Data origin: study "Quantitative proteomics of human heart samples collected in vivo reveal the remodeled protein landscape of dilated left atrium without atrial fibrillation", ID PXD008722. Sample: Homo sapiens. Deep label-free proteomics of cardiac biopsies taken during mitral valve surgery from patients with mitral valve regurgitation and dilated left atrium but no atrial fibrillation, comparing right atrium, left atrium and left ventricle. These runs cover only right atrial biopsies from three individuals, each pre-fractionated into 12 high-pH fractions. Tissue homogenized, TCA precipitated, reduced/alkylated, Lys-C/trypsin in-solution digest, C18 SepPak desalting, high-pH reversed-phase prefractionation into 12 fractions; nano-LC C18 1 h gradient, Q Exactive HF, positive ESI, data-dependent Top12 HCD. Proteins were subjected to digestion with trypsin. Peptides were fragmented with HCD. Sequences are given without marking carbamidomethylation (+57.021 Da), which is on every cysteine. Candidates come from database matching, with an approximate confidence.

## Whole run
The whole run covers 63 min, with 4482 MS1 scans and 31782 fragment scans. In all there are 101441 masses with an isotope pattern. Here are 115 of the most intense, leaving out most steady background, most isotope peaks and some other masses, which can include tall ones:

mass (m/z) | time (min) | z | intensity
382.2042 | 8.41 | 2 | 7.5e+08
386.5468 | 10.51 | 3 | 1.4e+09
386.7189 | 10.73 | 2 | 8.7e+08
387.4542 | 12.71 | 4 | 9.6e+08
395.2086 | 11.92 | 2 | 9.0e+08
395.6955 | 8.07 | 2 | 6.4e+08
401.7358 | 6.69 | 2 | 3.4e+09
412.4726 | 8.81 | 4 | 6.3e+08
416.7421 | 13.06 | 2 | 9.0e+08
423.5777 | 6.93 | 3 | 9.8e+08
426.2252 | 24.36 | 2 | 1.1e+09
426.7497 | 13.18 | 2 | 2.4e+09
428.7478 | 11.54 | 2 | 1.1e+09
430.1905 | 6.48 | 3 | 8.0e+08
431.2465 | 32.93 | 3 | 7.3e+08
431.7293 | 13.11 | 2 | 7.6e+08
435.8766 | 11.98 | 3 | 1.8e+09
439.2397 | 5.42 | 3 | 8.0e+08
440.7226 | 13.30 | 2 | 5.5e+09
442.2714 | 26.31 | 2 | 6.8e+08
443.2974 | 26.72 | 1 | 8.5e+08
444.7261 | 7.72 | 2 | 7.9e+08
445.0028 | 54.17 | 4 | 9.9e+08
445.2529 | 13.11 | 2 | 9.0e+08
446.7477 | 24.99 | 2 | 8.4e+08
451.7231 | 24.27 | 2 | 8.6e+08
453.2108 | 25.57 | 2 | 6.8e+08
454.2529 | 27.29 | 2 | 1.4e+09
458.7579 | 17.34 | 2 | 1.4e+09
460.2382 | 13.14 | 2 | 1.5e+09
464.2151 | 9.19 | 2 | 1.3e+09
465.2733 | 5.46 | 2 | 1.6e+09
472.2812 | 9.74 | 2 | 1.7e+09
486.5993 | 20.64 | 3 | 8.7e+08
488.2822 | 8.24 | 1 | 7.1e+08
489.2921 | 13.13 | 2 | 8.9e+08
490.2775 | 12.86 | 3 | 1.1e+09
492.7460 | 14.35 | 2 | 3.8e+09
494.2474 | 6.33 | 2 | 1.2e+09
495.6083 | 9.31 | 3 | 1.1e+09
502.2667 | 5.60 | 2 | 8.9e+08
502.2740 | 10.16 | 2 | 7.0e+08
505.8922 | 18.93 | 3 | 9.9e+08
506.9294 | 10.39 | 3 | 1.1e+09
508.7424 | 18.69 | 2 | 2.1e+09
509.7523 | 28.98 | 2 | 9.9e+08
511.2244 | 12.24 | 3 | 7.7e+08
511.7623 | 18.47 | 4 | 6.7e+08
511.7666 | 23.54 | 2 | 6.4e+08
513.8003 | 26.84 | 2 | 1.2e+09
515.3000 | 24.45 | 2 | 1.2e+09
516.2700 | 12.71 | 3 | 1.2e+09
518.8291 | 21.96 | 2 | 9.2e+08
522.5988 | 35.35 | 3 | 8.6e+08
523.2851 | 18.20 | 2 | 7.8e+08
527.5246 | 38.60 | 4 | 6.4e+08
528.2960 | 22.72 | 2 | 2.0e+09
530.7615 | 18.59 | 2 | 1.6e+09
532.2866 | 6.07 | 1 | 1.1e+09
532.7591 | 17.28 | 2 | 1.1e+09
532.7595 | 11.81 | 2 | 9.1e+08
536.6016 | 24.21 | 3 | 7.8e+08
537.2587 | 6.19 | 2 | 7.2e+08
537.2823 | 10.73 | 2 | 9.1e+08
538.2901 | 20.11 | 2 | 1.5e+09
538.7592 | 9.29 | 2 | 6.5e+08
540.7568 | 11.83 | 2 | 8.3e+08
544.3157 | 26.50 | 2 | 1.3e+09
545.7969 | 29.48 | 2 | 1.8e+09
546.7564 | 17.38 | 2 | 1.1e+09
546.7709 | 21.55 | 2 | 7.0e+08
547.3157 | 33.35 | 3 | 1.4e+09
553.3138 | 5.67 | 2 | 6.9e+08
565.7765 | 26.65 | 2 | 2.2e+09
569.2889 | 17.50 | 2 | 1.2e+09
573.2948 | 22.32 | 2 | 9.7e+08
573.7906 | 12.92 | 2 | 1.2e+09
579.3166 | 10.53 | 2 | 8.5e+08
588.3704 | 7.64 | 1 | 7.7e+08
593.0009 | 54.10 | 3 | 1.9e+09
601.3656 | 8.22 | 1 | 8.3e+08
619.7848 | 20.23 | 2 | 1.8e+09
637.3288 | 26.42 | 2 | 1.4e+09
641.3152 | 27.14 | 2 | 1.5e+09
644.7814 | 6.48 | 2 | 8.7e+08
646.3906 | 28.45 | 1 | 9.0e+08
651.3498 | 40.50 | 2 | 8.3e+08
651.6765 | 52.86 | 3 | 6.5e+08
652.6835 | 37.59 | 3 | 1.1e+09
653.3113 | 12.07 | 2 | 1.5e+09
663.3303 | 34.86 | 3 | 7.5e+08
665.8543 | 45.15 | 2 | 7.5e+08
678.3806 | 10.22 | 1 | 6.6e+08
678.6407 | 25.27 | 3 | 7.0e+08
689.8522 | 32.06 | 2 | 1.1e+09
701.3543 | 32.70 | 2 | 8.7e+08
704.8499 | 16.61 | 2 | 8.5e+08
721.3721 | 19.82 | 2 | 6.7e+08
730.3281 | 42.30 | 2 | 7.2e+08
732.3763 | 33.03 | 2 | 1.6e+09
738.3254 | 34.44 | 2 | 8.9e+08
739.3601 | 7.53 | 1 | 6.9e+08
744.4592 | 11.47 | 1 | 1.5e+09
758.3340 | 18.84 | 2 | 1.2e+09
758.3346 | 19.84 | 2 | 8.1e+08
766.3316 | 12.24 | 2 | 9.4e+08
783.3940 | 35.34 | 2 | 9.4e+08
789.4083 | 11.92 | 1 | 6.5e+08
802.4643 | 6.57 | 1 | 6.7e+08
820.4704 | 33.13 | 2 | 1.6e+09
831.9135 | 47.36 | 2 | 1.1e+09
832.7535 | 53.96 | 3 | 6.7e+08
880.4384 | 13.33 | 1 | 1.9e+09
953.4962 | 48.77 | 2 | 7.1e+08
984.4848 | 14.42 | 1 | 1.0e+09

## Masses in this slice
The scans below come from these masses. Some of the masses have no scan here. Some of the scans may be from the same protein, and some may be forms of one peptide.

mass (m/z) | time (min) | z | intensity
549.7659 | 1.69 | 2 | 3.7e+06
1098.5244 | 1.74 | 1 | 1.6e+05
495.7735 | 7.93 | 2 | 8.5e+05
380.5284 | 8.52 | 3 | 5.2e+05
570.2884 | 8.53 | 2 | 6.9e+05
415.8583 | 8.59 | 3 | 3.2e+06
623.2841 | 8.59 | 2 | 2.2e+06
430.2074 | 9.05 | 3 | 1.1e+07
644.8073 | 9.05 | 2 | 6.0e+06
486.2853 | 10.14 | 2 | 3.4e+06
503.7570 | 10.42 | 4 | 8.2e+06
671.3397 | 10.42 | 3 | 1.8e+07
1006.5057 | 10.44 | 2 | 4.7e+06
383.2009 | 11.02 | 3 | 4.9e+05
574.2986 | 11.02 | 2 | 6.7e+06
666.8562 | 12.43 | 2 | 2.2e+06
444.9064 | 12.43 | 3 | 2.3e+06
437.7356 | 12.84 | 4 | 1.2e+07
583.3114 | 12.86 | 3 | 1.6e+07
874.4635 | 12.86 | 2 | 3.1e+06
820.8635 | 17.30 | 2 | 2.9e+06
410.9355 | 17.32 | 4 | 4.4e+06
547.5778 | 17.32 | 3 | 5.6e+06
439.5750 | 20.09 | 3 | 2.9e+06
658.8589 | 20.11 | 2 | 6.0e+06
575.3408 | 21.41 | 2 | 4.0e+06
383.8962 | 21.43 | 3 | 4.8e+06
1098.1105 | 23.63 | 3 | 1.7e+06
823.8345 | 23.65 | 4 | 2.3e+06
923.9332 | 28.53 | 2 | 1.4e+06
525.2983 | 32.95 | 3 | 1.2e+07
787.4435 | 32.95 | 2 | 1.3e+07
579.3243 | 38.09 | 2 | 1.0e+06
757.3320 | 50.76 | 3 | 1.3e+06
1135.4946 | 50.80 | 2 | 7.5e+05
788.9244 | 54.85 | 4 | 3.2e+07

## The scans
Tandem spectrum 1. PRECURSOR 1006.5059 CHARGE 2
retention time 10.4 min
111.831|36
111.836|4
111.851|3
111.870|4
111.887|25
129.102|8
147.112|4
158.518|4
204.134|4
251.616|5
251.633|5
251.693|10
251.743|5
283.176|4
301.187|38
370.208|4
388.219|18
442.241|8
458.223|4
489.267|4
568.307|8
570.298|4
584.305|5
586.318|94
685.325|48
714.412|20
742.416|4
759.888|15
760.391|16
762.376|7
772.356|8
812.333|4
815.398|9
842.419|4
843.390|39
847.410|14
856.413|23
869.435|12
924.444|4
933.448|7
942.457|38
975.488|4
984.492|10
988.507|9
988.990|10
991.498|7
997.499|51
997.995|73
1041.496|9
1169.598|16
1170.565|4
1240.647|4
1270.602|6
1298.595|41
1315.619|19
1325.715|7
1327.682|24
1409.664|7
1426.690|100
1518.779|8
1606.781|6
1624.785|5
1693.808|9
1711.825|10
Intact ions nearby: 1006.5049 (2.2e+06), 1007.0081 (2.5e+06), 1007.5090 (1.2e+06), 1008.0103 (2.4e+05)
Proposed sequence: RVGEQDSAPTQEKPTSPGK
Assignment confidence: 99%
From: Sorbin and SH3 domain-containing protein 1 (SORBS1, Q9BX66)
Fragment matches:
b13+: 1426.690
y6+: 586.318
precursor-NH3++: 997.995
precursor-H2O++: 997.499
b6+: 685.325
b12+: 1298.595
b8+: 843.390
y3+: 301.187
y13+: 1327.682
b16++: 856.413
y7+: 714.412
y4+: 388.219
b16-H2O++: 847.410
b16+: 1711.825
a8+: 815.398
b16-H2O+: 1693.808
b10+: 1041.496
y1-H2O+: 129.102
b7+: 772.356
b4+: 442.241
y6-H2O+: 568.307
b18++: 933.448
b14++: 762.376
b13-NH3+: 1409.664
a12+: 1270.602
b15-H2O+: 1606.781
int PTQEK: 584.305
b15+: 1624.785
y12+: 1240.647
b5+: 570.298
y5+: 489.267
y4-H2O+: 370.208
y3-H2O+: 283.176
b18-H2O++: 924.444
y2+: 204.134
y1+: 147.112

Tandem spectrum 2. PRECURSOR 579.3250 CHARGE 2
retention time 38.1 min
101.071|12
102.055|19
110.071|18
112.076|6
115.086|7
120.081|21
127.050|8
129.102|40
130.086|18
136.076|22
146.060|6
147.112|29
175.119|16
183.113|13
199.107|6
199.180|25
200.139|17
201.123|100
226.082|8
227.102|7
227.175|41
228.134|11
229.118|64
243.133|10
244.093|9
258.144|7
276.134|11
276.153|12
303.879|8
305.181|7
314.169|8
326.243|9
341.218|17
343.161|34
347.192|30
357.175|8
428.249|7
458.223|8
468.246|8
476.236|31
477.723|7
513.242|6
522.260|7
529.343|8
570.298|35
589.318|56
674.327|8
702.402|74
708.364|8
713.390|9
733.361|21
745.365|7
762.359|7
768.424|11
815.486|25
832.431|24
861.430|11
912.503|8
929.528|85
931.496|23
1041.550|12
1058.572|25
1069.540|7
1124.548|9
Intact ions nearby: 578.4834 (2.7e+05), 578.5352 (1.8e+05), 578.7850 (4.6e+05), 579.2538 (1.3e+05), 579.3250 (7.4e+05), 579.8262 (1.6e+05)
Proposed sequence: VENLLLEAEK
Assignment confidence: 99%
From: Rho-associated protein kinase 2 (ROCK2, O75116)
Fragment matches:
a2+: 201.123
y8+: 929.528
y6+: 702.402
b2+: 229.118
y5+: 589.318
int LL: 227.175
y1-H2O+: 129.102
b3+: 343.161
y4+: 476.236
y3+: 347.192
y1+: 147.112
y9+: 1058.572
y7+: 815.486
int LL-CO: 199.180
imm. E: 102.055
y1-NH3+: 130.086
int NL-CO: 200.139
int NLL: 341.218
y9-NH3+: 1041.550
y2+: 276.153
int NL: 228.134
int LE: 243.133
int EN: 244.093
int LEA: 314.169
y4-H2O+: 458.223
int EN-H2O: 226.082
int ENL: 357.175
y8-NH3+: 912.503
y2-H2O+: 258.144

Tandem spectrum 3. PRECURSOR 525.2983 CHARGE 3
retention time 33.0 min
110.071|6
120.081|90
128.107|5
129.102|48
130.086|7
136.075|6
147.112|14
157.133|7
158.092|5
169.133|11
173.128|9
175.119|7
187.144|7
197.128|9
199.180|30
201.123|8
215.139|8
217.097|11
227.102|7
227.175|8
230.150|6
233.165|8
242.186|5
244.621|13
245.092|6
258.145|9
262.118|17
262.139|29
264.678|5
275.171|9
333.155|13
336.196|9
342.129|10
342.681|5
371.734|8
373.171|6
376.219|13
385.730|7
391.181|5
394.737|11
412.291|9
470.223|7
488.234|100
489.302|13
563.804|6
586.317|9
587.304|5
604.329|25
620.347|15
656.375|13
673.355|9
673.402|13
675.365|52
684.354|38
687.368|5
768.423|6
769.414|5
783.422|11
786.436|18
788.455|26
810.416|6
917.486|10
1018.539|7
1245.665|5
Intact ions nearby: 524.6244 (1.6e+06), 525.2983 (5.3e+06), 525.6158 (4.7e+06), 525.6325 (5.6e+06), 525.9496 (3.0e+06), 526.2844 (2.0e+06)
Proposed sequence: VTKNITEIADLTQK
Assignment confidence: 99%
From: Troponin I, cardiac muscle (TNNI3, P19429)
Fragment matches:
y6+: 675.365
y1-H2O+: 129.102
y7+: 788.455
y5+: 604.329
b7+: 786.436
y1+: 147.112
y4+: 489.302
y3+: 376.219
y8+: 917.486
a2+: 173.128
y5-H2O+: 586.317
y2-NH3+: 258.145
y2+: 275.171
b2+: 201.123
y1-NH3+: 130.086
y9+: 1018.539
b7-H2O+: 768.423
y5-NH3+: 587.304
y11+: 1245.665
b7-NH3+: 769.414

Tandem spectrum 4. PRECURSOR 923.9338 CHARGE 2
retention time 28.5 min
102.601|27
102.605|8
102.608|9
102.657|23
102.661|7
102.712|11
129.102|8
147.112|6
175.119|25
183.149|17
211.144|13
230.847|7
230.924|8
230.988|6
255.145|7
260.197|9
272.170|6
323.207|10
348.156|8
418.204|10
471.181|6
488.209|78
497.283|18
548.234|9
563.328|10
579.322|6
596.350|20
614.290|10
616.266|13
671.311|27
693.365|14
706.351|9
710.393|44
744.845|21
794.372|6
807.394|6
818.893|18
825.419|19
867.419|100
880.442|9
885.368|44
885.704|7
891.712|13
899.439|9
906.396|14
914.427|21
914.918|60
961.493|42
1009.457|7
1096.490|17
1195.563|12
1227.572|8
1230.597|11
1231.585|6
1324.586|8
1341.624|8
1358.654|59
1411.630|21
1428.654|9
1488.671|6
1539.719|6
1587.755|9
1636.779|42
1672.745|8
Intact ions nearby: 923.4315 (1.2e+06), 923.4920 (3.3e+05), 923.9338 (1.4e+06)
Proposed sequence: RESDGAPGDLTSLENER with an M+1 precursor
Assignment confidence: 80%
Other candidates: something unlisted [20%]
From: Sorbin and SH3 domain-containing protein 1 (SORBS1, Q9BX66), if the peptide is right
Fragment matches:
b4+: 488.209
precursor-NH3++: 914.918
y13+: 1358.654
b9+: 885.368
y8+: 961.493
y13-NH3++: 671.311
y1+: 175.119
precursor-H2O++: 914.427
b14-NH3+: 1411.630
b6+: 616.266
y11+: 1230.597
y3+: 418.204
b14+: 1428.654
y13-NH3+: 1341.624
b4-NH3+: 471.181

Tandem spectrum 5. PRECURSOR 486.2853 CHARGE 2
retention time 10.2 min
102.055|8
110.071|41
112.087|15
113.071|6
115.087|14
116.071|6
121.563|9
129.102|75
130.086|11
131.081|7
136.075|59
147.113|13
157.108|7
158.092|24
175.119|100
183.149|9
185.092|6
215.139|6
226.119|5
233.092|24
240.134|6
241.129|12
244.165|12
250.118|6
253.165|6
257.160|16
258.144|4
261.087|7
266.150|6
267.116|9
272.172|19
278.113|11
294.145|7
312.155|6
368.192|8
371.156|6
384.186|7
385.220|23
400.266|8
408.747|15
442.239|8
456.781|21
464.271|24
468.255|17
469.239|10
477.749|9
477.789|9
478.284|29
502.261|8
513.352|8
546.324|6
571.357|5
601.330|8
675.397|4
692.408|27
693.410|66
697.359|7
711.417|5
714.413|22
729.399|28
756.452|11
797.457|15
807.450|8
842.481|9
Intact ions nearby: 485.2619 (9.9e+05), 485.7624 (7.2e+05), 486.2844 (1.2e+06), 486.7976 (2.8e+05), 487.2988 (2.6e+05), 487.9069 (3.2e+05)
Proposed sequence: TRIVTPER
Assignment confidence: 99%
From: Caveolae-associated protein 4 (CAVIN4, Q5BKX8)
Fragment matches:
y1+: 175.119
y1-NH3+: 158.092
y6+: 714.413
imm. R-NH3: 112.087
b7+: 797.457
b2-NH3+: 241.129
y4+: 502.261
y5+: 601.330
imm. E: 102.055
y3-NH3+: 384.186
y1-H2O+: 157.108
b5+: 571.357

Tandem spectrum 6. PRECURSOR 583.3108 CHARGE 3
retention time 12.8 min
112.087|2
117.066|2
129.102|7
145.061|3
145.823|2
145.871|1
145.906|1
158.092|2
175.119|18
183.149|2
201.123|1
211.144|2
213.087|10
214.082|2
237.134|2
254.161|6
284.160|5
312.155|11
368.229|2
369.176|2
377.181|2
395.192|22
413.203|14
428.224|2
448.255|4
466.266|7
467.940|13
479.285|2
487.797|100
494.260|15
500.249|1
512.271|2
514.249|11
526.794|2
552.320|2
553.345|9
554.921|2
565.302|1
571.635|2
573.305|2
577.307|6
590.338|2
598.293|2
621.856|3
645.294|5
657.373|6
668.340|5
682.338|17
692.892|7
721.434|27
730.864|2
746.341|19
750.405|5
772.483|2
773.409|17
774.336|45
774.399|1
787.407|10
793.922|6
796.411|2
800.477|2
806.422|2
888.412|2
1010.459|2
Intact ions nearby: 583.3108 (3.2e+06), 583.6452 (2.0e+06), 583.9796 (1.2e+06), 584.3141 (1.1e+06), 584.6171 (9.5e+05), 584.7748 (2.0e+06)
Proposed sequence: GSSDAAREPRPAPAPIR
Assignment confidence: 99%
From: Troponin I, cardiac muscle (TNNI3, P19429)
Fragment matches:
y9++: 487.797
b8+: 774.336
y7+: 721.434
a8+: 746.341
y1+: 175.119
b14++: 682.338
b10++: 514.249
b16++: 787.407
y5+: 553.345
y13-NH3++: 692.892
y15-NH3++: 793.922
precursor-H2O+++: 577.307
int PR: 254.161
y12-NH3++: 657.373
b7+: 645.294
y14-NH3++: 750.405
y11-NH3++: 621.856
b2+: 145.061
y3-NH3+: 368.229
b12++: 598.293
imm. R-NH3: 112.087
b3-H2O+: 214.082
y1-NH3+: 158.092
b10-NH3+: 1010.459
int PI-CO: 183.149
a2+: 117.066
int AARE: 428.224
y10++: 552.320
int PRPAPA: 590.338
y9-NH3++: 479.285
b15++: 730.864
int PI: 211.144

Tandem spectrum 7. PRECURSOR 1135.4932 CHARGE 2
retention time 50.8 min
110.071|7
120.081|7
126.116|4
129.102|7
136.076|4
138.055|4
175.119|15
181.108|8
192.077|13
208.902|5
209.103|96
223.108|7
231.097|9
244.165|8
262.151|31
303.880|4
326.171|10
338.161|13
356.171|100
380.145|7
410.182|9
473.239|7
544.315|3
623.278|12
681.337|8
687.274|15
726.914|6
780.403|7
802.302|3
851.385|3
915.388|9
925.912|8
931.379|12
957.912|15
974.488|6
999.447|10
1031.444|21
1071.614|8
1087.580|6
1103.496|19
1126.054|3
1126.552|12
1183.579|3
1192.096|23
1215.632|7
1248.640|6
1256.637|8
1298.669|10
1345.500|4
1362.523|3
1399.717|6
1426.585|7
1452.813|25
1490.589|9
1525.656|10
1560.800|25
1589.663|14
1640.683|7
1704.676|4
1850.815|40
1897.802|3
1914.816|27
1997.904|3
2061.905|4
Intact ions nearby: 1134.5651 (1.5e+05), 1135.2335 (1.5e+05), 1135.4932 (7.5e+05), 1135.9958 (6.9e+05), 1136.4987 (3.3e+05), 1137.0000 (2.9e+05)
Proposed sequence: AHFPLDVQW(+31.99)NDLDYM(+15.99)DSR
Assignment confidence: 85%
Other candidates: something unlisted [15%]
From: Lysosomal alpha-glucosidase (GAA, P10253)
Fragment matches:
b3+: 356.171
b2+: 209.103
y15-CH4SO+: 1850.815
y2+: 262.151
y15+: 1914.816
y16++: 1031.444
precursor-CH4SO++: 1103.496
y5+: 687.274
y1+: 175.119
y15++: 957.912
y12+: 1589.663
b3-H2O+: 338.161
y5-CH4SO+: 623.278
y12-CH4SO+: 1525.656
int PLD: 326.171
y16-CH4SO++: 999.447
y7+: 915.388
y11+: 1490.589
y15-CH4SO++: 925.912
a2+: 181.108
b6+: 681.337
b7+: 780.403
y11-CH4SO+: 1426.585
imm. F: 120.081
y13-CH4SO+: 1640.683
imm. H: 110.071
int FPLD: 473.239
y13+: 1704.676
imm. Y: 136.076
y16+: 2061.905
y10-NH3+: 1345.500
y15-NH3+: 1897.802
y10+: 1362.523
y6+: 802.302
y7-CH4SO+: 851.385

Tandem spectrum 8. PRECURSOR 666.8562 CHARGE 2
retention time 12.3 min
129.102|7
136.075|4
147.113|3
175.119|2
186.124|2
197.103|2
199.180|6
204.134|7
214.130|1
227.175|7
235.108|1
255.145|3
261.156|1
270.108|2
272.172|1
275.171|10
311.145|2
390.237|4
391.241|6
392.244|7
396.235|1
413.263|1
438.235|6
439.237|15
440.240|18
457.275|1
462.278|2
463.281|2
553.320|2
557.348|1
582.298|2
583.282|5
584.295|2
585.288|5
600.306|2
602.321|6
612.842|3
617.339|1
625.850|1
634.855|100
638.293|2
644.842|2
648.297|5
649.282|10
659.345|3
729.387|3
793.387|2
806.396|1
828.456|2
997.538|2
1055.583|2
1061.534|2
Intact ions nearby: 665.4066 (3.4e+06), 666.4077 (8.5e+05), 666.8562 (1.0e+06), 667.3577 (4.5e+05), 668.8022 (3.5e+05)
Proposed sequence: GRNLVTM(+15.99)TTAPR
Assignment confidence: 90%
From: Amine oxidase [copper-containing] 3 (AOC3, Q16853)
Fragment matches:
precursor-CH4SO++: 634.855
y2-NH3+: 255.145
y7-CH4SO+: 729.387
y7+: 793.387
y1+: 175.119
y10-CH4SO+: 1055.583
b10-CH4SO+: 997.538
b2-NH3+: 197.103
y8-CH4SO+: 828.456
b10+: 1061.534
b3-NH3+: 311.145
y2+: 272.172
b2+: 214.130

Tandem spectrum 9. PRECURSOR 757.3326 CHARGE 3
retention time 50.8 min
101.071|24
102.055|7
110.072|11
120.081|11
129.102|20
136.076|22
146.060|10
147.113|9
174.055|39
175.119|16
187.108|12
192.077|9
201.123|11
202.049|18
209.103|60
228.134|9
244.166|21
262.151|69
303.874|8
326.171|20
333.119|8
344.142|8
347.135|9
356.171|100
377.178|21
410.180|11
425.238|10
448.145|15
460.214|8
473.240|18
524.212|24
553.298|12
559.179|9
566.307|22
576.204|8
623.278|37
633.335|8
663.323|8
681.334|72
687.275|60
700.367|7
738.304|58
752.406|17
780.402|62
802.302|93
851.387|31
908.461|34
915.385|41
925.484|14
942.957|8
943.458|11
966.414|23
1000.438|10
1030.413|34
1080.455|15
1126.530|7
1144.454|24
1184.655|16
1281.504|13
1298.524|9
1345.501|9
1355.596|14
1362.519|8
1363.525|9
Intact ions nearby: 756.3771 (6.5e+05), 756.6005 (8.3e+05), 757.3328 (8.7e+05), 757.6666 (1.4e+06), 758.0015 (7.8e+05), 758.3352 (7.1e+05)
The same neutral mass as scan 7, at another charge and at about the same time. The peaks in common include scan 7's b6+, b7+, y1+, y2+, y5+, y6+, y7+ and y10+.
Proposed sequence: AHFPLDVQW(+31.99)NDLDYM(+15.99)DSR
Assignment confidence: 90%
From: Lysosomal alpha-glucosidase (GAA, P10253)
Fragment matches:
b3+: 356.171
y6+: 802.302
b6+: 681.334
y2+: 262.151
b7+: 780.402
y5+: 687.275
b2+: 209.103
y6-CH4SO+: 738.304
y7+: 915.385
y5-CH4SO+: 623.278
b8+: 908.461
y8+: 1030.413
y7-CH4SO+: 851.387
y4+: 524.212
imm. Q: 101.071
y9+: 1144.454
y8-CH4SO+: 966.414
b5+: 566.307
imm. Y: 136.076
y3+: 377.178
int PLD: 326.171
int FPLD: 473.240
a7+: 752.406
y1+: 175.119
y9-CH4SO+: 1080.455
int W(+31.99)ND: 448.145
b11+: 1355.596
int PLDVQ: 553.298
imm. F: 120.081
imm. H: 110.072
int PLDV: 425.238
y10-CH4SO+: 1298.524
y10-NH3+: 1345.501
int VQ: 228.134
y10+ 13C: 1363.525
int QW(+31.99): 347.135
int W(+31.99)N: 333.119
b6-H2O+: 663.323
int QW(+31.99)ND: 576.204
y10+: 1362.519
y5++: 344.142
y4-CH4SO+: 460.214
b9+: 1126.530

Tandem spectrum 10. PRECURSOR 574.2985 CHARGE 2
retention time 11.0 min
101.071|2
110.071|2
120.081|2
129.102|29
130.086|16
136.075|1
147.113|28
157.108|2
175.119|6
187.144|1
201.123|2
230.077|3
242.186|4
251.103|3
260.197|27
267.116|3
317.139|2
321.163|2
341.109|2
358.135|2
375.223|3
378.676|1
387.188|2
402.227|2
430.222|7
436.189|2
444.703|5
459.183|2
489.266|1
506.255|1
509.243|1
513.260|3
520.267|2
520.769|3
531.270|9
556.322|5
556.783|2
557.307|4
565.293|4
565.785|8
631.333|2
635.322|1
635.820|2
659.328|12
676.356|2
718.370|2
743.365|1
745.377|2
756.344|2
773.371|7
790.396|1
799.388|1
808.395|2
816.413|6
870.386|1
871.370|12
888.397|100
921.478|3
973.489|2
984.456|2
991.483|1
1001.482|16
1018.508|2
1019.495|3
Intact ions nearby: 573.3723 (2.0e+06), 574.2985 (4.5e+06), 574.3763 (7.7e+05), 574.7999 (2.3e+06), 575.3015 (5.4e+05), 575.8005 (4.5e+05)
Proposed sequence: RCLTQNDLK
Assignment confidence: 99%
From: Rho-associated protein kinase 2 (ROCK2, O75116)
Fragment matches:
b7+: 888.397
y1-H2O+: 129.102
y1+: 147.113
y2+: 260.197
b8+: 1001.482
y1-NH3+: 130.086
b7-NH3+: 871.370
b5+: 659.328
b4+: 531.270
precursor-NH3++: 565.785
b3+: 430.222
b6+: 773.371
b7++: 444.703
precursor-H2O++: 565.293
y2-H2O+: 242.186
int ND: 230.077
b4-H2O+: 513.260
y3+: 375.223
a3+: 402.227
a6+: 745.377
b5-H2O++: 321.163
imm. Q: 101.071
b8-NH3+: 984.456
a5+: 631.333
b7-NH3++: 436.189
b6++: 387.188
a8+: 973.489
b6-NH3+: 756.344
b2+: 317.139
int TQND: 459.183
y6+: 718.370
int QND: 358.135
y4+: 489.266
y8+: 991.483
b7-H2O+: 870.386
b6-NH3++: 378.676

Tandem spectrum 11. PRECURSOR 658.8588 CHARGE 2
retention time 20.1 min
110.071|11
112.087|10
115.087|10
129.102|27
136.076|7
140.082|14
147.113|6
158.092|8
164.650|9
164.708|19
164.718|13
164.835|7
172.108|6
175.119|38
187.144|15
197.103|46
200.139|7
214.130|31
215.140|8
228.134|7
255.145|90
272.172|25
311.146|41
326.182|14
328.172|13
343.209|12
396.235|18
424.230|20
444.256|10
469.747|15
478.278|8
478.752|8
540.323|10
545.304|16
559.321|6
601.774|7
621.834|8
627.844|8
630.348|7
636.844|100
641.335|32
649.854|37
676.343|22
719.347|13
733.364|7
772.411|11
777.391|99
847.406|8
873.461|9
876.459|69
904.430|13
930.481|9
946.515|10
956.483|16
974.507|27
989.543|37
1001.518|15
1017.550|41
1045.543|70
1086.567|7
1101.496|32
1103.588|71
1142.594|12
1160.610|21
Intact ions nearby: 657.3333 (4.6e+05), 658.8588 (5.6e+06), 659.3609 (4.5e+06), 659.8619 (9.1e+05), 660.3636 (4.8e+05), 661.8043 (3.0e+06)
Against scan 8, this peptide measures about 15.99 Da lighter. Recurring here: that scan's b2+, y1+ and y2+. Shifted by that mass: that scan's b10+ to 1045.543, y7+ to 777.391.
Proposed sequence: GRNLVTMTTAPR
Assignment confidence: 99%
From: Amine oxidase [copper-containing] 3 (AOC3, Q16853)
Fragment matches:
y7+: 777.391
y2-NH3+: 255.145
y10+: 1103.588
b10+: 1045.543
y8+: 876.459
b2-NH3+: 197.103
a10+: 1017.550
b3-NH3+: 311.146
y1+: 175.119
y9+: 989.543
precursor-H2O++: 649.854
b2+: 214.130
b9+: 974.507
y2+: 272.172
y6+: 676.343
b4-NH3+: 424.230
y5+: 545.304
y3-NH3+: 326.182
b3+: 328.172
y3+: 343.209
b11+: 1142.594
b7+: 772.411
y4+: 444.256
a9+: 946.515
imm. R-NH3: 112.087
b5+: 540.323
b8+: 873.461
y11-NH3++: 621.834
y1-NH3+: 158.092
b9-H2O++: 478.752
int NL: 228.134
y11++: 630.348
y10-NH3+: 1086.567
int NL-CO: 200.139

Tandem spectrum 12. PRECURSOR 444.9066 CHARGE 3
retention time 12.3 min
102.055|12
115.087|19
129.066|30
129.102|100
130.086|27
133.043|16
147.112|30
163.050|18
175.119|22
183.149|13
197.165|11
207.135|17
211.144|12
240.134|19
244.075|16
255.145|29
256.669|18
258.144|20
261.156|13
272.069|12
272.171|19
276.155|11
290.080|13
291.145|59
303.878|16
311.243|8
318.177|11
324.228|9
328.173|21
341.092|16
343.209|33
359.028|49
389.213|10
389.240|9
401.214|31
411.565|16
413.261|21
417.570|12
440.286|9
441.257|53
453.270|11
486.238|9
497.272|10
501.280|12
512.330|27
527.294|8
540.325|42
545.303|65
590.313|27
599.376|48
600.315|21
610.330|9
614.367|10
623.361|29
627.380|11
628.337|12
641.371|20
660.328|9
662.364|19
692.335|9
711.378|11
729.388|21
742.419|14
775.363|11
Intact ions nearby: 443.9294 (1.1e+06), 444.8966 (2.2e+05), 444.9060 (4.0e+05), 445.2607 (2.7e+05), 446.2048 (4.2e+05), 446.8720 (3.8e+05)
Against scan 11, this peptide measures about 15.99 Da heavier. Shared peaks include that scan's b3+, b5+, y1+, y2+, y3+ and y5+. Moved by the same mass: scan 11's y6+ to 692.335.
Proposed sequence: GRNLVTM(+15.99)TTAPR
Assignment confidence: 99%
From: Amine oxidase [copper-containing] 3 (AOC3, Q16853)
Fragment matches:
y5+: 545.303
b4+: 441.257
b5+: 540.325
y3+: 343.209
b6-H2O+: 623.361
y2-NH3+: 255.145
a5+: 512.330
y1+: 175.119
a4+: 413.261
y7-CH4SO+: 729.388
b3+: 328.173
b6+: 641.371
y2+: 272.171
y6-CH4SO+: 628.337
y6+: 692.335
y5-H2O+: 527.294

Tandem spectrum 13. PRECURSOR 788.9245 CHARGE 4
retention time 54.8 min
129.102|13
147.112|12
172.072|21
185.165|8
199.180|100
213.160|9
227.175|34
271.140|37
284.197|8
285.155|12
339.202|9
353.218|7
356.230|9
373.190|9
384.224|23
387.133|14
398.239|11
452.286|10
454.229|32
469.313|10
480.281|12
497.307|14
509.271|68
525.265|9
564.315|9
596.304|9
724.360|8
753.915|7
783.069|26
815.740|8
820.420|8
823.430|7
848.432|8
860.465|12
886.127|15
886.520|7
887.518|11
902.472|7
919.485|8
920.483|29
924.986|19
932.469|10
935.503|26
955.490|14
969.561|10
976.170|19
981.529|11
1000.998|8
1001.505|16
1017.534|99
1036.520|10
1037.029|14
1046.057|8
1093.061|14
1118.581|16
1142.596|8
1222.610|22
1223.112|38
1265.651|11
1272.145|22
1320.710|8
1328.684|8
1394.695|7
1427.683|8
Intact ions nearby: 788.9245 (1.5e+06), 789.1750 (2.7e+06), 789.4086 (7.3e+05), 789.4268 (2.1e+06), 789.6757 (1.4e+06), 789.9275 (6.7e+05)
Proposed sequence: no reliable match

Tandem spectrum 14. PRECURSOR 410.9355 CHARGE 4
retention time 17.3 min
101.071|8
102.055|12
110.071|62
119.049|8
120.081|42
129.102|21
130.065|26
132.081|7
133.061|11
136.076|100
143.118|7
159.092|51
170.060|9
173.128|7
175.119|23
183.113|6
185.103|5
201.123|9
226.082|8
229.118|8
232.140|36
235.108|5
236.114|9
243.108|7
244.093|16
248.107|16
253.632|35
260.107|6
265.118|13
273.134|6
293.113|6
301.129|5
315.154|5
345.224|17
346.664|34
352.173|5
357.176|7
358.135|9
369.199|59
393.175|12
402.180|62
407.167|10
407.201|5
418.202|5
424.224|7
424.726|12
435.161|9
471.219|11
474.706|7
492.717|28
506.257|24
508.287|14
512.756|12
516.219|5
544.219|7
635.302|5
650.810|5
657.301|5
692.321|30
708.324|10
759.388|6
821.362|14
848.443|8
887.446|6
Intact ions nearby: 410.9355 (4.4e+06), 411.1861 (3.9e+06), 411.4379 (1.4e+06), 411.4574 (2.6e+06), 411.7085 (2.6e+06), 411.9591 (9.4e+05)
Proposed sequence: IDQNWYEGEHHGR
Assignment confidence: 99%
From: Sorbin and SH3 domain-containing protein 1 (SORBS1, Q9BX66) (or a close relative)
Fragment matches:
imm. Y: 136.076
imm. H: 110.071
y7-H2O++: 402.180
y3+: 369.199
imm. W: 159.092
y2+: 232.140
y4++: 253.632
y6++: 346.664
y6+: 692.321
y8++: 492.717
y4+: 506.257
y1+: 175.119
int DQ: 244.093
y7+: 821.362
int YE-CO: 265.118
imm. E: 102.055
b4+: 471.219
a2+: 201.123
int DQN: 358.135
imm. Q: 101.071
b2+: 229.118
int QN: 243.108
b3+: 357.176
int YE: 293.113
int NW-CO: 273.134
y3++: 185.103
y5+: 635.302
int NW: 301.129
b5+: 657.301
y3-NH3+: 352.173
Probably co-isolated: KVDFEHQNHYGIR/4 at m/z 411.46, with y3+ 345.224, y4+ 508.287, y6+ 759.388, y7+ 887.446

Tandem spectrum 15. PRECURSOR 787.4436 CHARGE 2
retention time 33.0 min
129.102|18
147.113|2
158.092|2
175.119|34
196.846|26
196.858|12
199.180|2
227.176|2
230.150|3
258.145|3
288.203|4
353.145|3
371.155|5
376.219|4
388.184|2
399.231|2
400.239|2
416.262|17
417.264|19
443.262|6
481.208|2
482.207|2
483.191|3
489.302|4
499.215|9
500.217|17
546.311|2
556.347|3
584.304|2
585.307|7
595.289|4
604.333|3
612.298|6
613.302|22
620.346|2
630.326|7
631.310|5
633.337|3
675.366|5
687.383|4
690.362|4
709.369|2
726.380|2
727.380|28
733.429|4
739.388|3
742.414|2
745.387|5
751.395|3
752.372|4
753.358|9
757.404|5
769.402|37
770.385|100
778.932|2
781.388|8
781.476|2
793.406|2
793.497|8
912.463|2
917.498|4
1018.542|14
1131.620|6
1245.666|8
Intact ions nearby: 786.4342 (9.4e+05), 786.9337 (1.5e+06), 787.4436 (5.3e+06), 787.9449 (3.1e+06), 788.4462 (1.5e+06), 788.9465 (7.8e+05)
Same neutral mass as scan 3, at another charge and at about the same time. Recurring here: that scan's y1+, y3+, y4+, y5+, y6+, y8+, y9+ and y11+.
Proposed sequence: VTKNITEIADLTQK
Assignment confidence: 99%
From: Troponin I, cardiac muscle (TNNI3, P19429)
Fragment matches:
b7-NH3+: 769.402
y1-H2O+: 129.102
y9+: 1018.542
y11+: 1245.666
b4+: 443.262
y10+: 1131.620
y6+: 675.366
y3+: 376.219
y12++: 687.383
y4+: 489.302
y8+: 917.498
b5+: 556.347
y2-NH3+: 258.145
y5+: 604.333
y1+: 147.113
precursor-NH3++: 778.932

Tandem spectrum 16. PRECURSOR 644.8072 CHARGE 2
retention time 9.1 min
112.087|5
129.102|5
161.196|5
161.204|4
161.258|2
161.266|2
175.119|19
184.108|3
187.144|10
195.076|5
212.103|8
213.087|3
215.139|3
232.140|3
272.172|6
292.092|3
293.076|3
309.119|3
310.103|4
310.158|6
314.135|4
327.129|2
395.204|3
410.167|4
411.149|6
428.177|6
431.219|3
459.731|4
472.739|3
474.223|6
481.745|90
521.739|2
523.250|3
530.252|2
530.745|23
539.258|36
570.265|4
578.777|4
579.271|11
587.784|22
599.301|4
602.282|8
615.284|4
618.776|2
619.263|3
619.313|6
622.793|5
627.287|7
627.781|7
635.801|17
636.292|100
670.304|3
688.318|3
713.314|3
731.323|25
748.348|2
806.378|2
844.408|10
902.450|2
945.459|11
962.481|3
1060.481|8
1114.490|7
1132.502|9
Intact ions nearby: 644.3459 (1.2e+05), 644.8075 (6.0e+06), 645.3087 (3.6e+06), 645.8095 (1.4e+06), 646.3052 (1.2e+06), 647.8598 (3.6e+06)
Proposed sequence: NPDTIEQCRR
Assignment confidence: 99%
From: Endoplasmic reticulum-Golgi intermediate compartment protein 3 (ERGIC3, Q9Y282)
Fragment matches:
precursor-NH3++: 636.292
y7++: 481.745
y8++: 539.258
y5-NH3+: 731.323
y8-NH3++: 530.745
y9++: 587.784
y1+: 175.119
precursor-H2O++: 635.801
y9-NH3++: 579.271
y7-NH3+: 945.459
int TI-CO: 187.144
y6-NH3+: 844.408
y8-NH3+: 1060.481
y4-NH3+: 602.282
b2+: 212.103
b9+: 1114.490
y4+: 619.313
b4+: 428.177
y3-NH3+: 474.223
b4-NH3+: 411.149
imm. R-NH3: 112.087
b2-NH3+: 195.076
int PDT: 314.135
b4-H2O+: 410.167
b3-NH3+: 310.103
y9-H2O++: 578.777
int PD: 213.087
b6+: 670.304
a2+: 184.108
b3-H2O+: 309.119
y7+: 962.481
int TI: 215.139
b5-H2O+: 523.250
y7-H2O++: 472.739
y6++: 431.219
y5+: 748.348
b3+: 327.129
y8-H2O++: 530.252

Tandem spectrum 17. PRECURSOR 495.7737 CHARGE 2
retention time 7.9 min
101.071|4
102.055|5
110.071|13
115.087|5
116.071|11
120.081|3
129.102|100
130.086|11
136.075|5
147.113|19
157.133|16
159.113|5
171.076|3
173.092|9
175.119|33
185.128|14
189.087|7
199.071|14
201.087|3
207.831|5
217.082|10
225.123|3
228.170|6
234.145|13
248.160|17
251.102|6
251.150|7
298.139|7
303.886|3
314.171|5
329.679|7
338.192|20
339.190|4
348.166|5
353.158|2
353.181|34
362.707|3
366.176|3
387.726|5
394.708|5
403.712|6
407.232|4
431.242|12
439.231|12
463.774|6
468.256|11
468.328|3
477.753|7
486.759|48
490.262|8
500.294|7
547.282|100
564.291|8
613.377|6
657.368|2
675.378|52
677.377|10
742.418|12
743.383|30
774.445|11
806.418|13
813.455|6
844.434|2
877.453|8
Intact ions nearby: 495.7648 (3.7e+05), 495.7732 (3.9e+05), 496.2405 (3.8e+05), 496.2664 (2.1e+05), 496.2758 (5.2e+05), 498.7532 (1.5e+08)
Proposed sequence: LAEIM(+15.99)NRK
Assignment confidence: 99%
From: Rho-associated protein kinase 2 (ROCK2, O75116) (or a close relative)
Fragment matches:
y1-H2O+: 129.102
y1+: 147.113
a2+: 157.133
b2+: 185.128
y6+: 806.418
y7++: 439.231
y6-CH4SO+: 742.418
y1-NH3+: 130.086
y5+: 677.377
y7+: 877.453
y4+: 564.291
y4-CH4SO+: 500.294
y5-CH4SO+: 613.377
precursor-CH4SO++: 463.774
y6++: 403.712
y7-CH4SO+: 813.455
b3+: 314.171
imm. E: 102.055
y6-H2O++: 394.708
y5++: 339.190
y7-CH4SO++: 407.232
b7+: 844.434

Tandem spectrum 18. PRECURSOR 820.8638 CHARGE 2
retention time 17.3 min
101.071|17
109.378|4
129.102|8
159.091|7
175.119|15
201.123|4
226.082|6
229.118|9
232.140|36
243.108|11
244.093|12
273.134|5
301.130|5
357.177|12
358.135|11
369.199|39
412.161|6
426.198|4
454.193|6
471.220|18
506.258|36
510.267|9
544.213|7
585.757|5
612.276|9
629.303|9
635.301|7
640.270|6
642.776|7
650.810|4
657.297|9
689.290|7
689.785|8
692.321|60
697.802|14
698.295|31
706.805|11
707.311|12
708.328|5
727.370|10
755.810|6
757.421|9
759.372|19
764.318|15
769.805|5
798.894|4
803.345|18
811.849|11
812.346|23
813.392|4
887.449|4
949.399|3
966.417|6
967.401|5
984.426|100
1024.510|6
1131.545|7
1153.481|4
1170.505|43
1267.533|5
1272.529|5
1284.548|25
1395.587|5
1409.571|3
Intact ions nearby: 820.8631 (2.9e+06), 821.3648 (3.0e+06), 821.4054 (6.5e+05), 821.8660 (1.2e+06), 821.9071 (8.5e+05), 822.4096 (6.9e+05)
Same neutral mass as scan 14, at another charge and at about the same time. Recurring here: that scan's b4+, b5+, y1+, y2+, y3+, y4+, y5+ and y6+.
Proposed sequence: IDQNWYEGEHHGR
Assignment confidence: 99%
From: Sorbin and SH3 domain-containing protein 1 (SORBS1, Q9BX66) (or a close relative)
Fragment matches:
y8+: 984.426
y6+: 692.321
y9+: 1170.505
y3+: 369.199
y2+: 232.140
y4+: 506.258
y11-NH3++: 698.295
y10+: 1284.548
precursor-NH3++: 812.346
b4+: 471.220
imm. Q: 101.071
y1+: 175.119
y12++: 764.318
y11-H2O++: 697.802
b3+: 357.177
int DQ: 244.093
y11++ 13C: 707.311
y11++: 706.805
int DQN: 358.135
int QN: 243.108
precursor-H2O++: 811.849
a5+: 629.303
b2+: 229.118
b5+: 657.297
y10++: 642.776
int DQNW: 544.213
y5+: 635.301
imm. W: 159.091
y12-NH3++: 755.810
b4-NH3+: 454.193
b5-NH3+: 640.270
y8-H2O+: 966.417
b10+: 1272.529
y9++: 585.757
y8-NH3+: 967.401
int NW-CO: 273.134
y10-NH3+: 1267.533
y11-NH3+: 1395.587
int NW: 301.130
y9-NH3+: 1153.481
a2+: 201.123
b7+: 949.399

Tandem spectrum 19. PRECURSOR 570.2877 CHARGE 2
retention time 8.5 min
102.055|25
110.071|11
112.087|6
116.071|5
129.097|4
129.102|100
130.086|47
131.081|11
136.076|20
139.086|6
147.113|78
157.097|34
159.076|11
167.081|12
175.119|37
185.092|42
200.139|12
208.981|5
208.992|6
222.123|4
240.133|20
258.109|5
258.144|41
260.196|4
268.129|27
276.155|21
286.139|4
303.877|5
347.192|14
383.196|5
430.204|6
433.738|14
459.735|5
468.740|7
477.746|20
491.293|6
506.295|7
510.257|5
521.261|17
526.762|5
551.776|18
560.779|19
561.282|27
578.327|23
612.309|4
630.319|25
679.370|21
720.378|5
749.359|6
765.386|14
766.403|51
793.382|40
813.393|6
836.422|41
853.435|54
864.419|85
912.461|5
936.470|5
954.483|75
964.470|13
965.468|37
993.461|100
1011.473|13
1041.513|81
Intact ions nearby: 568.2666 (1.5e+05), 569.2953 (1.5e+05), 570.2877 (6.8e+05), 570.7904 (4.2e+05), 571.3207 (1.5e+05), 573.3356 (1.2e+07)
Proposed sequence: SADRVTYAEK
Assignment confidence: 99%
From: A-kinase anchor protein 11 (AKAP11, Q9UKA4)
Fragment matches:
y1-H2O+: 129.102
b9+: 993.461
b8+: 864.419
y1+: 147.113
y1-NH3+: 130.086
a8+: 836.422
y2-H2O+: 258.144
b7+: 793.382
a9+: 965.468
precursor-H2O++: 561.282
imm. E: 102.055
b6+: 630.319
y2+: 276.155
imm. Y: 136.076
y7++: 433.738
y3+: 347.192
a7+: 765.386
y8-NH3+: 964.470
b2+: 159.076
a2+: 131.081
imm. R-NH3: 112.087
b4+: 430.204
y4+: 510.257
b6-H2O+: 612.309

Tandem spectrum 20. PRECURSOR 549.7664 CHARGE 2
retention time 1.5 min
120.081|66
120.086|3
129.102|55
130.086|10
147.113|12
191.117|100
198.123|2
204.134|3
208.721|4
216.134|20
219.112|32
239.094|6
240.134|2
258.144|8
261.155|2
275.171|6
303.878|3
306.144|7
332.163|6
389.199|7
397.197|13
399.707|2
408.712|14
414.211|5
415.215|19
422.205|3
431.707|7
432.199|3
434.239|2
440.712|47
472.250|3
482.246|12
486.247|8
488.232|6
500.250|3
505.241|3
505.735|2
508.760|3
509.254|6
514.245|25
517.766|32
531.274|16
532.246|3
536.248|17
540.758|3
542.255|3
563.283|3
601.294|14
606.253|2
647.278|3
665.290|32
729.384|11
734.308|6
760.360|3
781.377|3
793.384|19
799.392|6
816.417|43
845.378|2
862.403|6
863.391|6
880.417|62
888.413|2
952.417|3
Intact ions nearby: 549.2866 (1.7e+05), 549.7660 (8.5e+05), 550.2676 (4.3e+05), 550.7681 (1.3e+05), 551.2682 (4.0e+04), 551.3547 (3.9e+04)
Proposed sequence: AFSKENM(+15.99)QK
Assignment confidence: 99%
From: Caveolae-associated protein 4 (CAVIN4, Q5BKX8)
Fragment matches:
a2+: 191.117
imm. F: 120.081
y7+: 880.417
y1-H2O+: 129.102
y7++: 440.712
y7-CH4SO+: 816.417
precursor-CH4SO++: 517.766
b2+: 219.112
y5+: 665.290
y8++: 514.245
int SK: 216.134
y6+: 793.384
y4+: 536.248
y5-CH4SO+: 601.294
y7-CH4SO++: 408.712
y6++: 397.197
y8-CH4SO++: 482.246
y1+: 147.113
y6-CH4SO+: 729.384
y1-NH3+: 130.086
y2-NH3+: 258.144
y7-H2O++: 431.707
b3+: 306.144
y7-NH3+: 863.391
y7-H2O+: 862.403
y2+: 275.171
y8-H2O++: 505.241
y7-NH3++: 432.199
y3+: 422.205
b7-CH4SO+: 760.360
y4-CH4SO+: 472.250
precursor-H2O++: 540.758
b8+: 952.417
b5+: 563.283
y5-H2O+: 647.278
y8-NH3++: 505.735
int SK-H2O: 198.123
b4+: 434.239
b8-CH4SO+: 888.413

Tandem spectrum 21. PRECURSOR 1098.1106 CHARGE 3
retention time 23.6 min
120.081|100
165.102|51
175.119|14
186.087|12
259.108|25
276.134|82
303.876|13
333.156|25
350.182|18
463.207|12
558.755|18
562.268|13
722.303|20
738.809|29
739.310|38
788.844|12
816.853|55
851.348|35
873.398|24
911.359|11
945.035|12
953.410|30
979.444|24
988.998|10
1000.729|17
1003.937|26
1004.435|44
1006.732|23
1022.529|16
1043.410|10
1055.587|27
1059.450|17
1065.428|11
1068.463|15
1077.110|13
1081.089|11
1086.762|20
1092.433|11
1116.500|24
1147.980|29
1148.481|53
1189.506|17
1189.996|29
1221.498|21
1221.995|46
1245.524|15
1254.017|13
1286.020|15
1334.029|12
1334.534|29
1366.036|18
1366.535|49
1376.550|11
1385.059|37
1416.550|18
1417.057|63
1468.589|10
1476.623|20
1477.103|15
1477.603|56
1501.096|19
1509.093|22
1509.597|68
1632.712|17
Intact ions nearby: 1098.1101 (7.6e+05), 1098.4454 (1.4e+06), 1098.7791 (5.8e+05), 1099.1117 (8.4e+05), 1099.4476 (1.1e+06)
Proposed sequence: FQGQTCEM(+15.99)CQTCLGVCAEHKECVQCR
Assignment confidence: 99%
From: Integrin beta-1 (ITGB1, P05556)
Fragment matches:
imm. F: 120.081
b2+: 276.134
y24++ 13C: 1509.597
y13++: 816.853
y18++ 13C: 1148.481
b22++ 13C: 1366.535
b20++ 13C: 1221.995
y16++ 13C: 1004.435
y11++ 13C: 739.310
b7+: 851.348
y15++: 953.410
y18++: 1147.980
y11++: 738.809
y16++: 1003.937
b3+: 333.156
b2-NH3+: 259.108
y7+: 979.444
y8+: 1116.500
y14++: 873.398
y24++: 1509.093
b20++: 1221.498
y11+: 1476.623
b6+: 722.303
b22++: 1366.036
y22++: 1416.550
y8++: 558.755
y17-NH3++: 1059.450
y13+: 1632.712
y9+: 1245.524
y24-CH4SO++: 1477.103
b21++: 1286.020
y1+: 175.119
b5+: 562.268
y3+: 463.207
int QG: 186.087
precursor-NH3+++: 1092.433

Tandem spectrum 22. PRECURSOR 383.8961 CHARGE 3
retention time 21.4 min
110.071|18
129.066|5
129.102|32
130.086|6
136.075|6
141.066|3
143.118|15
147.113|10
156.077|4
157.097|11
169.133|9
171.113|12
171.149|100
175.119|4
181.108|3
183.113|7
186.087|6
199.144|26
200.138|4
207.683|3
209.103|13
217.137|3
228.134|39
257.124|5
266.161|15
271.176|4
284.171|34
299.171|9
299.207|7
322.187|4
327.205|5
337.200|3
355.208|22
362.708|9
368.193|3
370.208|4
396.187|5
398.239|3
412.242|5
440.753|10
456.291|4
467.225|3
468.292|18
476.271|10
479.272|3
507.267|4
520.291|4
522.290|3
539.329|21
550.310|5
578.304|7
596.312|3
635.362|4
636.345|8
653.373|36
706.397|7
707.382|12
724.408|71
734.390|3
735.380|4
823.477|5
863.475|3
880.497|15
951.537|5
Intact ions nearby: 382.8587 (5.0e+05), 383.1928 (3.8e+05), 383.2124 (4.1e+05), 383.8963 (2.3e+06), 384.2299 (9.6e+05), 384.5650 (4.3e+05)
Proposed sequence: VVAGVANALAHK
Assignment confidence: 99%
From: Hemoglobin subunit beta (HBB, P68871) (or a close relative)
Fragment matches:
a2+: 171.149
y7+: 724.408
int VAG: 228.134
y6+: 653.373
y2+: 284.171
y1-H2O+: 129.102
b2+: 199.144
y3+: 355.208
y5+: 539.329
imm. H: 110.071
y4+: 468.292
y9+: 880.497
y2-H2O+: 266.161
int VA-CO: 143.118
int AH: 209.103
int VA: 171.113
y7-NH3+: 707.382
int GV: 157.097
y1+: 147.113
y9++: 440.753
y10++: 476.271
y7++: 362.708
int NAL: 299.171
y6-NH3+: 636.345
a4+: 299.207
int AN: 186.087
y1-NH3+: 130.086
b4+: 327.205
int AG: 129.066
int ANA: 257.124
y8+: 823.477
y8++: 412.242
y10+: 951.537
int LAH: 322.187
int ANAL: 370.208
y3-H2O+: 337.200
y9-NH3+: 863.475
int AH-CO: 181.108

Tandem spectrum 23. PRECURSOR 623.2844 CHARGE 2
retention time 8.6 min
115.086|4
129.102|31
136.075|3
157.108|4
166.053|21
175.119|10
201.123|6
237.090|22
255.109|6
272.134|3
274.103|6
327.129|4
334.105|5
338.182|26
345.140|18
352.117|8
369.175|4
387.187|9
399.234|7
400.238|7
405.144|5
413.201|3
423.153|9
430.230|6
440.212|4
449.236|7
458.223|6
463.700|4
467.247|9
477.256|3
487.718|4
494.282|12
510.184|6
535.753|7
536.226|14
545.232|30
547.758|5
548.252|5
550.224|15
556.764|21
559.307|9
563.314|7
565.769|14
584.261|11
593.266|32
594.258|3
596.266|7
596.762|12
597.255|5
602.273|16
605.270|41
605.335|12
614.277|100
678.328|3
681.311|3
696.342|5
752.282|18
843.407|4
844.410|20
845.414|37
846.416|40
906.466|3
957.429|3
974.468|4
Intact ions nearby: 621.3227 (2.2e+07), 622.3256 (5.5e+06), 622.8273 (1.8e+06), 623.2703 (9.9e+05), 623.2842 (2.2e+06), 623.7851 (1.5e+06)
Proposed sequence: DRYDSDRYR
Assignment confidence: 99%
From: Eukaryotic translation initiation factor 4B (EIF4B, P23588)
Fragment matches:
precursor-H2O++: 614.277
y2+: 338.182
y8-H2O++: 556.764
b6+: 752.282
b4+: 550.224
b8++: 536.226
y8++: 565.769
y3+: 494.282
y1+: 175.119
b2-NH3+: 255.109
y5+: 696.342
y1-H2O+: 157.108
y7++: 487.718
imm. Y: 136.075
y5-H2O+: 678.328
b2+: 272.134
y3-NH3+: 477.256

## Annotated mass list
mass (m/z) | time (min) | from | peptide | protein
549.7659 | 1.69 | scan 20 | AFSKENM(+15.99)QK | CAVIN4
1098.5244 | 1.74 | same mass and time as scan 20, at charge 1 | AFSKENM(+15.99)QK | CAVIN4
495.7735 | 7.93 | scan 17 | LAEIM(+15.99)NRK | ROCK2 (or a close relative)
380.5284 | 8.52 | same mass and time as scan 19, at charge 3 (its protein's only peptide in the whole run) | SADRVTYAEK | AKAP11 (rests on one peptide)
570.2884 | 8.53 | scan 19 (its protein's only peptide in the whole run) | SADRVTYAEK | AKAP11 (rests on one peptide)
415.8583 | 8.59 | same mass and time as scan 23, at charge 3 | DRYDSDRYR | EIF4B
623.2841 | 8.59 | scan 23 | DRYDSDRYR | EIF4B
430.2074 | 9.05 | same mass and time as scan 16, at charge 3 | NPDTIEQCRR | ERGIC3
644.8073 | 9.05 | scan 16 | NPDTIEQCRR | ERGIC3
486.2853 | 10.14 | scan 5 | TRIVTPER | CAVIN4
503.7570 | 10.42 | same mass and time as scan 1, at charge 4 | RVGEQDSAPTQEKPTSPGK | SORBS1
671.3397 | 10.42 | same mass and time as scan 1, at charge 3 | RVGEQDSAPTQEKPTSPGK | SORBS1
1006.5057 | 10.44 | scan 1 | RVGEQDSAPTQEKPTSPGK | SORBS1
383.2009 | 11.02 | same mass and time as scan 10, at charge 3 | RCLTQNDLK | ROCK2
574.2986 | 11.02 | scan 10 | RCLTQNDLK | ROCK2
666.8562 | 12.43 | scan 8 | GRNLVTM(+15.99)TTAPR | AOC3
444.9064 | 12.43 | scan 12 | GRNLVTM(+15.99)TTAPR | AOC3
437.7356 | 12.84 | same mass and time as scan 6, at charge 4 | GSSDAAREPRPAPAPIR | TNNI3
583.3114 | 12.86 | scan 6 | GSSDAAREPRPAPAPIR | TNNI3
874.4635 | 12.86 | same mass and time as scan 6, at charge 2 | GSSDAAREPRPAPAPIR | TNNI3
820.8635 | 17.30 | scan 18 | IDQNWYEGEHHGR | SORBS1 (or a close relative)
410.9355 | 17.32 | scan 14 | IDQNWYEGEHHGR | SORBS1 (or a close relative)
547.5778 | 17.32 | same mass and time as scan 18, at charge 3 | IDQNWYEGEHHGR | SORBS1 (or a close relative)
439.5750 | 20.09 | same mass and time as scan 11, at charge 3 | GRNLVTMTTAPR | AOC3
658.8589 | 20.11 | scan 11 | GRNLVTMTTAPR | AOC3
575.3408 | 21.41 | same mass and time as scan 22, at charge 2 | VVAGVANALAHK | HBB (or a close relative)
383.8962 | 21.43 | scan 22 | VVAGVANALAHK | HBB (or a close relative)
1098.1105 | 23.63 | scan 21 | FQGQTCEM(+15.99)CQTCLGVCAEHKECVQCR | ITGB1
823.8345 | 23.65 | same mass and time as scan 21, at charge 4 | FQGQTCEM(+15.99)CQTCLGVCAEHKECVQCR | ITGB1
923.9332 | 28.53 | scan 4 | RESDGAPGDLTSLENER with an M+1 precursor (uncertain) | SORBS1, if the peptide is right
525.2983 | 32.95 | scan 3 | VTKNITEIADLTQK | TNNI3
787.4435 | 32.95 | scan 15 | VTKNITEIADLTQK | TNNI3
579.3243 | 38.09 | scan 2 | VENLLLEAEK | ROCK2
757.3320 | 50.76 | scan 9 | AHFPLDVQW(+31.99)NDLDYM(+15.99)DSR | GAA
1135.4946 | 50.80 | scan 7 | AHFPLDVQW(+31.99)NDLDYM(+15.99)DSR | GAA
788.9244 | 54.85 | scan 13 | unassigned | -

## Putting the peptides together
- Scans 1, 14 and 18: 2 peptides of Sorbin and SH3 domain-containing protein 1 (SORBS1, Q9BX66). These scans cover residues 335-353 and 826-838 of its 1292 residues. 1 of the peptides could also come from a close relative. Scan 4 may belong here too.
- Scans 2, 10 and 17: 3 peptides of Rho-associated protein kinase 2 (ROCK2, O75116). These scans cover residues 750-759, 803-811 and 1038-1045 of its 1388 residues. 1 of the peptides could also come from a close relative.
- Scans 3, 6 and 15: 2 peptides of Troponin I, cardiac muscle (TNNI3, P19429). These scans cover residues 4-20 and 118-131 of its 210 residues.
- Scans 5 and 20: 2 peptides of Caveolae-associated protein 4 (CAVIN4, Q5BKX8). These scans cover residues 201-209 and 223-230 of its 364 residues.